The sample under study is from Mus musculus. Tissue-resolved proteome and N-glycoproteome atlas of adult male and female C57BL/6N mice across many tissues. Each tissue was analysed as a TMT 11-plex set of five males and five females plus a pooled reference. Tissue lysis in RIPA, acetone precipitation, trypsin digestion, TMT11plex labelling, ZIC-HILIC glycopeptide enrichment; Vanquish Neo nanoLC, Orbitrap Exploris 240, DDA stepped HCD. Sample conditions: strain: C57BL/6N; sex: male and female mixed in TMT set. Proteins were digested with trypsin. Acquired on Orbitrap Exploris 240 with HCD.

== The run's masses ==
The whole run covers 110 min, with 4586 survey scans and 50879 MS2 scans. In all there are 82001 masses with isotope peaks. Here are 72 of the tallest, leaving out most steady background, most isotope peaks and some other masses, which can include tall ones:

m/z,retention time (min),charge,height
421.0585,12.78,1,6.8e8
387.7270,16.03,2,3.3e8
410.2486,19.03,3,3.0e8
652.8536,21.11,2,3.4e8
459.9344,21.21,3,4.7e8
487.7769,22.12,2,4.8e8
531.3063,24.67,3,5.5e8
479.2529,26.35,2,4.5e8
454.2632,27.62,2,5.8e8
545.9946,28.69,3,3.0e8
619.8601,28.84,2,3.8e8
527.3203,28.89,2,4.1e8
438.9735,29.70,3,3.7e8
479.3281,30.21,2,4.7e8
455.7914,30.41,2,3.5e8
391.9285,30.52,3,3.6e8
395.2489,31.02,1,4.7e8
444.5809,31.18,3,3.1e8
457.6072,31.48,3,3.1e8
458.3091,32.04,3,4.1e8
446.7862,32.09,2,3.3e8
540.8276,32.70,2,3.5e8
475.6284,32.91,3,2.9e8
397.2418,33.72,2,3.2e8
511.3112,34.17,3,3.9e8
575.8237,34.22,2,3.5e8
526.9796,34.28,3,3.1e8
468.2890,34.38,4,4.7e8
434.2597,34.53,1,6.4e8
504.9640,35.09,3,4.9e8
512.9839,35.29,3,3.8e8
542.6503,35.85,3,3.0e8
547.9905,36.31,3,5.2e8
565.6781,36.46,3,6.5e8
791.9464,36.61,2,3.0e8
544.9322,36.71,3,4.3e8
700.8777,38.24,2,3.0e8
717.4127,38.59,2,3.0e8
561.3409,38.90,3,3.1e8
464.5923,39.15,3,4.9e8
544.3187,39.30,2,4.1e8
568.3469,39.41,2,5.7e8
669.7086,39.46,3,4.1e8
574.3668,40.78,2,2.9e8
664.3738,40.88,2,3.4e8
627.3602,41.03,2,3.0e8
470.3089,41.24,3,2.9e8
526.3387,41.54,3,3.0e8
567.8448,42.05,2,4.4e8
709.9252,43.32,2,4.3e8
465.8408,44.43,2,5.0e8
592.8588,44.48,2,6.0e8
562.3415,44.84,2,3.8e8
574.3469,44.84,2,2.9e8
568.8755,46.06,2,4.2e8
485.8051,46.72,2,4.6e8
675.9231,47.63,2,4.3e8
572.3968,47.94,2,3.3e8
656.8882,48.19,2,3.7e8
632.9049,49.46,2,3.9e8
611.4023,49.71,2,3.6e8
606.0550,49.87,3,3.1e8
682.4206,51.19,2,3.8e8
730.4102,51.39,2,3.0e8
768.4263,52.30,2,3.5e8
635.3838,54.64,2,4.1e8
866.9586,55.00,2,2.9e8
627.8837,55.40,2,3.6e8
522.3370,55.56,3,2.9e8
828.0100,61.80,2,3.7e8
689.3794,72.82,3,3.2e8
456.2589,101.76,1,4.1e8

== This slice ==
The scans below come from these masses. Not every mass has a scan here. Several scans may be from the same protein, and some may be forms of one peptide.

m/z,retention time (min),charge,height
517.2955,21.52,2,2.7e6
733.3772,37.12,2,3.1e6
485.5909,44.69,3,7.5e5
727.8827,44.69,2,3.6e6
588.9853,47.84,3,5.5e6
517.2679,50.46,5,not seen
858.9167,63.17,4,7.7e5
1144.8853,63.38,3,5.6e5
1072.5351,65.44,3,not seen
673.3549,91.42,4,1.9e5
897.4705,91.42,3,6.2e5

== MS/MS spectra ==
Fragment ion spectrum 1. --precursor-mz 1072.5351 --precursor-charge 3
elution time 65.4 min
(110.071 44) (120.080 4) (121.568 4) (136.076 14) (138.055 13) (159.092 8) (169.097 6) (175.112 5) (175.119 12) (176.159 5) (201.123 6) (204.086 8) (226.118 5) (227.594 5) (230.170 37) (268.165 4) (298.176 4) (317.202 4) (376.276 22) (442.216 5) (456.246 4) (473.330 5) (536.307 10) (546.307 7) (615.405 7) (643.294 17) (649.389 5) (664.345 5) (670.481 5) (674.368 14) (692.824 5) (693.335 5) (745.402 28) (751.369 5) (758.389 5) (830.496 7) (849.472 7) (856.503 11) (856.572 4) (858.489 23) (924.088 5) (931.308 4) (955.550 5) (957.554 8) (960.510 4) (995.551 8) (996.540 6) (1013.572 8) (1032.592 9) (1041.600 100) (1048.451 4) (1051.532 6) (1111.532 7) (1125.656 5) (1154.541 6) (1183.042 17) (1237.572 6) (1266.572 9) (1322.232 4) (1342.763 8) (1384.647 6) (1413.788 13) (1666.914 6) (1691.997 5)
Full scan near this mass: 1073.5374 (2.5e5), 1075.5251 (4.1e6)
Proposed peptides:
* [TMT6plex]-SSAAQAIHPGYGFLSENMEFAELC[Carbamidomethyl]K[TMT6plex] (prob. 90%)
From: Methylcrotonoyl-CoA carboxylase subunit alpha, mitochondrial (Mccc1, Q99MR8)
Peak annotations: 110.071: immonium H; 120.080: immonium F; 136.076: immonium Y; 230.170: intact tag; 317.202: b1; 376.276: y1; 536.307: y2; 546.307: b4; 649.389: y3; 674.368: b5; 745.402: b6; 830.496: a7; 849.472: y5; 858.489: b7; 995.551: b8; 996.540: y6

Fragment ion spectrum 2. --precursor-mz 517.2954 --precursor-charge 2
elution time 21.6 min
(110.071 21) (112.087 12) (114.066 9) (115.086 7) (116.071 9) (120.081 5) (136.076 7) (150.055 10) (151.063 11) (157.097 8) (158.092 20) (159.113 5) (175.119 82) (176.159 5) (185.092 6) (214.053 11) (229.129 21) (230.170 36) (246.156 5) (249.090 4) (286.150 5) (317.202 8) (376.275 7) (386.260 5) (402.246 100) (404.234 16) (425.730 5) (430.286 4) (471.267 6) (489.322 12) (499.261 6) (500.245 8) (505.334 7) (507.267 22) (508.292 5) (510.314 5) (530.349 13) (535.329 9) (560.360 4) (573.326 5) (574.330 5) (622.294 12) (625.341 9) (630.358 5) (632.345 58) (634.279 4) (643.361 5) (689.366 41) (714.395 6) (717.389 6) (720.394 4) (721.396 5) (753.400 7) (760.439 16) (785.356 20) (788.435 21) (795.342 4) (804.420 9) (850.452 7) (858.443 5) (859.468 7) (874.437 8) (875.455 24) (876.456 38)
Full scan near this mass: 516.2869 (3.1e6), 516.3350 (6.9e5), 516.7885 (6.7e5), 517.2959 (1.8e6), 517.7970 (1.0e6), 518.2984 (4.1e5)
Proposed peptides:
* [TMT6plex]-SSIN[Deamidated]GVAR (prob. 99%)
From: Methylcrotonoyl-CoA carboxylase subunit alpha, mitochondrial (Mccc1, Q99MR8)
Peak annotations: 112.087: immonium R-NH3; 157.097: internal-GV; 158.092: y1-NH3; 175.119: y1; 229.129: y2-NH3; 230.170: intact tag; 246.156: y2; 317.202: b1; 402.246: y4; 404.234: b2; 489.322: a3; 500.245: y5-NH3; 508.292: prec-H2O^2; 630.358: y6; 632.345: b4; 689.366: b5; 717.389: y7; 760.439: a6; 788.435: b6; 859.468: b7

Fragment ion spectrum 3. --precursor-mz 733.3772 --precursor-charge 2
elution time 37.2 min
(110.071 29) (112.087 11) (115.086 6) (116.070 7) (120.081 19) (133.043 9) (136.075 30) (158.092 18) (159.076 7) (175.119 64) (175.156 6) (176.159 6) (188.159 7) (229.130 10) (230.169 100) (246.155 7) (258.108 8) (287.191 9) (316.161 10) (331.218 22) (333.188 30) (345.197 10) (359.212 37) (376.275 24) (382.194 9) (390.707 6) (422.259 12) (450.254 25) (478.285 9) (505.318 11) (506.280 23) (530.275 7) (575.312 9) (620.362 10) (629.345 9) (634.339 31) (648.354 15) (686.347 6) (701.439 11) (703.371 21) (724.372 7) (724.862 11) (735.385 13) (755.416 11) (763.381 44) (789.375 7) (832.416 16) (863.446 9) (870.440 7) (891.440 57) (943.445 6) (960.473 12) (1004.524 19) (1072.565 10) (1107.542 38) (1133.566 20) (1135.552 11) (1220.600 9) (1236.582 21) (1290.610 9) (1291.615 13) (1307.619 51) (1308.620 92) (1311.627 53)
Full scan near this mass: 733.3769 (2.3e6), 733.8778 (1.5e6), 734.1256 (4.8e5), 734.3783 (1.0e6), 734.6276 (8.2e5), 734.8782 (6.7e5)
Proposed peptides:
* [TMT6plex]-EFQEQLESAR (prob. 99%)
From: Methylcrotonoyl-CoA carboxylase subunit alpha, mitochondrial (Mccc1, Q99MR8)
Peak annotations: 112.087: immonium R-NH3; 120.081: immonium F; 158.092: y1-NH3; 159.076: internal-SA; 175.119: y1; 229.130: y2-NH3; 230.169: intact tag; 246.155: y2; 258.108: internal-QE; 316.161: y3-NH3; 331.218: a1; 333.188: y3; 359.212: b1; 478.285: a2; 506.280: b2; 575.312: y5; 634.339: b3; 686.347: y6-NH3; 703.371: y6; 724.372: prec-H2O^2; 724.862: prec-NH3^2; 735.385: a4; 763.381: b4; 832.416: y7; 863.446: a5; 891.440: b5; 943.445: y8-NH3; 960.473: y8; 1004.524: b6; 1107.542: y9; 1133.566: b7; 1220.600: b8

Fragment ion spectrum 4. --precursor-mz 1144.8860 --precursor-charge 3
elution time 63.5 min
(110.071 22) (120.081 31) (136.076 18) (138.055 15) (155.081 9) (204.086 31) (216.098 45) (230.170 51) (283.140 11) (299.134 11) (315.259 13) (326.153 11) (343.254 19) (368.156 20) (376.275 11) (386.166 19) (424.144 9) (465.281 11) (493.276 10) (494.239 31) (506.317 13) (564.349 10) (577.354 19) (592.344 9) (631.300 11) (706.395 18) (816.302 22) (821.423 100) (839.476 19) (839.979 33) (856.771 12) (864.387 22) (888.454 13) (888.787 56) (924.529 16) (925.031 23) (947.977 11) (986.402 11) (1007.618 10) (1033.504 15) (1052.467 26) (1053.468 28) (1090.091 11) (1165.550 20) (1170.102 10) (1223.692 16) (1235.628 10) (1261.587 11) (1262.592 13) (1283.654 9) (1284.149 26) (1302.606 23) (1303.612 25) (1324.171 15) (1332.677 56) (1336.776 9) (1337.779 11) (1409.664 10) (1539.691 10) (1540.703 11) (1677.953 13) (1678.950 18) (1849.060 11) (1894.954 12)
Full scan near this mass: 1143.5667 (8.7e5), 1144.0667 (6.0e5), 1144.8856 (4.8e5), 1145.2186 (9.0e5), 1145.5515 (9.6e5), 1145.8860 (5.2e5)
Proposed peptides:
* [TMT6plex]-IYAEDPDNNFMPGAGPLVHLSTPSADMSTR (prob. 90%)
From: Methylcrotonoyl-CoA carboxylase subunit alpha, mitochondrial (Mccc1, Q99MR8)
Peak annotations: 110.071: immonium H; 120.081: immonium F; 136.076: immonium Y; 230.170: intact tag; 283.140: internal-PGAG; 315.259: a1; 343.254: b1; 493.276: internal-PGAGPL; 494.239: y4; 506.317: b2; 577.354: b3; 706.395: b4; 821.423: b5; 864.387: y8; 1033.504: b7; 1052.467: y10; 1053.468: y10 iso1; 1165.550: y11; 1261.587: b9; 1262.592: b9 iso1; 1302.606: y12; 1303.612: y12 iso1; 1539.691: b11; 1540.703: b11 iso1

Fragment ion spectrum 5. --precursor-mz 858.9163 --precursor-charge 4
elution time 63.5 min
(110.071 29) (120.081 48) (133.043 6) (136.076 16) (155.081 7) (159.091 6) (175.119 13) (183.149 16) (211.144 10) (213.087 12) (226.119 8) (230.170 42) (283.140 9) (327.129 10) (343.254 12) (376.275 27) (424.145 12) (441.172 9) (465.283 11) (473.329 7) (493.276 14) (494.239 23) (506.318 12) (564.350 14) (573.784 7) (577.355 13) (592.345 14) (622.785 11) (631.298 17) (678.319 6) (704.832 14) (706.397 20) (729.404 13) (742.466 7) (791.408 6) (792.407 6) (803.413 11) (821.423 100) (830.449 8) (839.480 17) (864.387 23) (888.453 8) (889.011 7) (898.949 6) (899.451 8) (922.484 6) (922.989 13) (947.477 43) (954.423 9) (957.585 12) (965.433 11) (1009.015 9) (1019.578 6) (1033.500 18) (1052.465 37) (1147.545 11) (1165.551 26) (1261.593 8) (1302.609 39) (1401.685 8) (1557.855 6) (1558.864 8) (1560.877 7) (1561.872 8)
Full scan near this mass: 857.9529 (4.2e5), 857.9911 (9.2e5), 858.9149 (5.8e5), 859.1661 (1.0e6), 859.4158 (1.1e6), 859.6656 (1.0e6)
The same neutral mass as scan 4, at another charge and at about the same time. Shared peaks include scan 4's b5, b7, b9, y4, y8, y10, y11 and y12.
Proposed peptides:
* [TMT6plex]-IYAEDPDNNFMPGAGPLVHLSTPSADMSTR (prob. 99%)
From: Methylcrotonoyl-CoA carboxylase subunit alpha, mitochondrial (Mccc1, Q99MR8)
Peak annotations: 110.071: immonium H; 120.081: immonium F; 136.076: immonium Y; 155.081: internal-PG; 175.119: y1; 183.149: internal-PL-CO; 211.144: internal-PL; 213.087: internal-DP; 226.119: internal-PGA; 230.170: intact tag; 283.140: internal-PGAG; 327.129: internal-PDN; 343.254: b1; 441.172: internal-PDNN; 493.276: internal-PGAGPL; 494.239: y4; 506.318: b2; 577.355: b3; 706.397: b4; 803.413: b5-H2O; 821.423: b5; 864.387: y8; 898.949: y18^2; 899.451: y18^2 iso1; 947.477: y19^2; 965.433: y9; 1033.500: b7; 1052.465: y10; 1147.545: b8; 1165.551: y11; 1261.593: b9; 1302.609: y12; 1401.685: y13

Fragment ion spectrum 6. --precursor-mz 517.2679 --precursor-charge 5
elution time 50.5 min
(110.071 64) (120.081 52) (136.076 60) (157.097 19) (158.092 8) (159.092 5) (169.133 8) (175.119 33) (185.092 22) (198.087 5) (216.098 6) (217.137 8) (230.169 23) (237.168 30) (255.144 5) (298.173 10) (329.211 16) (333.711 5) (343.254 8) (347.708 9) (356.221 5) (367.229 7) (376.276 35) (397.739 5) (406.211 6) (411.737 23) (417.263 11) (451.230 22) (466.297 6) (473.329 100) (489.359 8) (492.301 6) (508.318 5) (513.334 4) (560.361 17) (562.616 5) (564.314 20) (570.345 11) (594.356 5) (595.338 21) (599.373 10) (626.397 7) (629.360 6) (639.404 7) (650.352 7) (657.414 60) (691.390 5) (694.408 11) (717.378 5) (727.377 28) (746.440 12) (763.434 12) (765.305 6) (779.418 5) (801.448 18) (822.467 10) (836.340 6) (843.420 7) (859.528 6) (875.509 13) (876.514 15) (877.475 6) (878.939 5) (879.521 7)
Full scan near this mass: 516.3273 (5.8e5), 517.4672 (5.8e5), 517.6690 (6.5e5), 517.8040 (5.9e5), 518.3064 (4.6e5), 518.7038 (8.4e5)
Proposed peptides:
* [TMT6plex]-HVEVQVFGDHHGNAVYLFER (prob. 99%)
From: Methylcrotonoyl-CoA carboxylase subunit alpha, mitochondrial (Mccc1, Q99MR8)
Peak annotations: 110.071: immonium H; 120.081: immonium F; 136.076: immonium Y; 158.092: y1-NH3; 175.119: y1; 230.169: intact tag; 298.173: b3^2; 347.708: b4^2; 367.229: b1; 411.737: b5^2; 451.230: y3; 466.297: b2; 562.616: b13^3; 564.314: y4; 595.338: b3; 694.408: b4; 727.377: y5; 822.467: b5; 843.420: b13^2; 878.939: b14^2

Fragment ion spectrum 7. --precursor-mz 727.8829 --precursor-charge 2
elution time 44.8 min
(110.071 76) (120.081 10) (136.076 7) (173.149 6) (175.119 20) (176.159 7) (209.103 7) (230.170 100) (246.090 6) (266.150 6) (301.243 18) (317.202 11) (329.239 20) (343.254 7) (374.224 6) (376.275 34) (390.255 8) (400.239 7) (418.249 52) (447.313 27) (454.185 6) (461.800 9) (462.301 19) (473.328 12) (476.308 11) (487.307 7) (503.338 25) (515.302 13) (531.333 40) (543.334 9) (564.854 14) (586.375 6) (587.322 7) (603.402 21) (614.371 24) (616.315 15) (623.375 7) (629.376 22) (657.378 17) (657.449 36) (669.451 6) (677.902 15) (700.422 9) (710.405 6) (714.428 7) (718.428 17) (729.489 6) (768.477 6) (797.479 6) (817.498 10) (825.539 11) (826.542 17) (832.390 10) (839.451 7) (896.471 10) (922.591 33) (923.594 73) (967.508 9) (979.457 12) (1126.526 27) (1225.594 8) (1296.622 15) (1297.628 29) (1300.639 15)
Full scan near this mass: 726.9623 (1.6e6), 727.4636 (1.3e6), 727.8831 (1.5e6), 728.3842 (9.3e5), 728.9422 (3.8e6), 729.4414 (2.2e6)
Proposed peptides:
* [TMT6plex]-VFFSEGAQANR (prob. 99%)
From: Methylcrotonoyl-CoA carboxylase subunit alpha, mitochondrial (Mccc1, Q99MR8)
Peak annotations: 120.081: immonium F; 175.119: y1; 230.170: intact tag; 301.243: a1; 329.239: b1; 476.308: b2; 616.315: y6; 623.375: b3; 710.405: b4; 832.390: y8; 839.451: b5; 896.471: b6; 967.508: b7; 979.457: y9; 1126.526: y10

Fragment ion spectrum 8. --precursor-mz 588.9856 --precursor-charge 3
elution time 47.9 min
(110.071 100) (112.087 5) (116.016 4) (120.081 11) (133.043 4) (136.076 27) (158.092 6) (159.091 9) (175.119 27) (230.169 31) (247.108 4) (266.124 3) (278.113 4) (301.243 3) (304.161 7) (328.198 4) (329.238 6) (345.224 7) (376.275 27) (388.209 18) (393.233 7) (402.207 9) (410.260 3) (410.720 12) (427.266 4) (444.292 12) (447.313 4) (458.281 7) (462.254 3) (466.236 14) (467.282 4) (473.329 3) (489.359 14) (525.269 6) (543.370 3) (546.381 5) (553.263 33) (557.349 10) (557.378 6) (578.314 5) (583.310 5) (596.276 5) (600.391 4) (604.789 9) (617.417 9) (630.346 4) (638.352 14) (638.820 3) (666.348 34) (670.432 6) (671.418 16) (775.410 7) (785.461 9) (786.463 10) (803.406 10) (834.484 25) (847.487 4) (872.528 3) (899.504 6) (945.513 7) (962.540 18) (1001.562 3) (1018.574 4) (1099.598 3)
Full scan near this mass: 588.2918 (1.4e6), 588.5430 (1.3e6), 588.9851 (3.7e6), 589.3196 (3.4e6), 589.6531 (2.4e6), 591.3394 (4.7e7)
Proposed peptides:
* [TMT6plex]-YC[Carbamidomethyl]LHQYNIVGLR (prob. 99%)
From: Methylcrotonoyl-CoA carboxylase subunit alpha, mitochondrial (Mccc1, Q99MR8)
Peak annotations: 110.071: immonium H; 112.087: immonium R-NH3; 133.043: immonium C(cam); 136.076: immonium Y; 158.092: y1-NH3; 175.119: y1; 230.169: intact tag; 266.124: internal-HQ; 278.113: internal-YN; 328.198: y3-NH3; 345.224: y3; 393.233: b1; 402.207: b4^2; 427.266: y4-NH3; 444.292: y4; 466.236: b5^2; 525.269: a2; 553.263: b2; 557.378: y5; 583.310: prec-NH3^3; 596.276: b7-NH3^2; 604.789: b7^2; 638.352: a3; 666.348: b3; 671.418: y6; 775.410: a4; 803.406: b4; 834.484: y7; 945.513: y8-NH3; 962.540: y8; 1099.598: y9

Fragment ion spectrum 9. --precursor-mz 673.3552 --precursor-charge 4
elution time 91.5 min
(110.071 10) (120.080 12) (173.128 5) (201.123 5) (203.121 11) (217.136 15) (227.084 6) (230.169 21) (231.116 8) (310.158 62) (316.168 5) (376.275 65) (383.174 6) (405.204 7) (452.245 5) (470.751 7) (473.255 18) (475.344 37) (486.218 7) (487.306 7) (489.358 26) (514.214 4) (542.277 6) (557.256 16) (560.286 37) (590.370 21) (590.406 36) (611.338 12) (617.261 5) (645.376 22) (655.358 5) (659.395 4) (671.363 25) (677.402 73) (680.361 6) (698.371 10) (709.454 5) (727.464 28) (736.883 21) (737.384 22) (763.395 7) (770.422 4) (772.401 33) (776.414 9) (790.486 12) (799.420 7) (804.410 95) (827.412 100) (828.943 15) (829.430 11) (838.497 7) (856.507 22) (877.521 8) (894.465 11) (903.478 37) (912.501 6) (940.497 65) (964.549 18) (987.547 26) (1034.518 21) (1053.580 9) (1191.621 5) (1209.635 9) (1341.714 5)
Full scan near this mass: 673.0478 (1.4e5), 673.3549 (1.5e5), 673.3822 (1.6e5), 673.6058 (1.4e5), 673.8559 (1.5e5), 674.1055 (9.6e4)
Proposed peptides:
* [TMT6plex]-AGDSLMVMIAMK[Biotin]MEHTIK[TMT6plex] (prob. 90%)
From: Methylcrotonoyl-CoA carboxylase subunit alpha, mitochondrial (Mccc1, Q99MR8)
Peak annotations: 110.071: immonium H; 173.128: internal-SL-CO; 201.123: internal-SL; 203.121: internal-MV-CO; 230.169: intact tag; 231.116: internal-MV; 316.168: internal-MIA; 376.275: y1; 473.255: b3; 486.218: internal-MK[Biotin]; 489.358: y2; 542.277: b4-H2O; 557.256: internal-AMK[Biotin]; 560.286: b4; 590.406: y3; 617.261: internal-MK[Biotin]M; 655.358: b5-H2O; 671.363: y7^2; 709.454: y4-H2O; 727.464: y4; 736.883: y8^2; 737.384: y8^2 iso1; 763.395: y9-H2O^2; 772.401: y9^2; 776.414: a6; 804.410: b6; 828.943: y10^2; 838.497: y5-H2O; 856.507: y5; 894.465: y11^2; 903.478: b7; 987.547: y6; 1034.518: b8; 1341.714: y7

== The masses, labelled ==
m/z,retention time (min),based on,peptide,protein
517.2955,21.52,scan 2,[TMT6plex]-SSIN[Deamidated]GVAR,Mccc1
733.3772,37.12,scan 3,[TMT6plex]-EFQEQLESAR,Mccc1
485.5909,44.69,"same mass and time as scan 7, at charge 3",[TMT6plex]-VFFSEGAQANR,Mccc1
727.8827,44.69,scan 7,[TMT6plex]-VFFSEGAQANR,Mccc1
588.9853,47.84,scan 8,[TMT6plex]-YC[Carbamidomethyl]LHQYNIVGLR,Mccc1
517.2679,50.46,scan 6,[TMT6plex]-HVEVQVFGDHHGNAVYLFER,Mccc1
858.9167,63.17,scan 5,[TMT6plex]-IYAEDPDNNFMPGAGPLVHLSTPSADMSTR,Mccc1
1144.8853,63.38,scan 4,[TMT6plex]-IYAEDPDNNFMPGAGPLVHLSTPSADMSTR,Mccc1
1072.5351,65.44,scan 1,[TMT6plex]-SSAAQAIHPGYGFLSENMEFAELC[Carbamidomethyl]K[TMT6plex],Mccc1
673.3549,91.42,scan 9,[TMT6plex]-AGDSLMVMIAMK[Biotin]MEHTIK[TMT6plex],Mccc1
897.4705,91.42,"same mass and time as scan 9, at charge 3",[TMT6plex]-AGDSLMVMIAMK[Biotin]MEHTIK[TMT6plex],Mccc1

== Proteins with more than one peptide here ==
- Scans 1, 2, 3, 4, 5, 6, 7, 8 and 9: 8 peptides of Methylcrotonoyl-CoA carboxylase subunit alpha, mitochondrial (Mccc1, Q99MR8). These scans cover residues 115-139, 219-228, 251-270, 382-411, 449-460, 596-603, 666-683 and 693-703 of its 717 residues.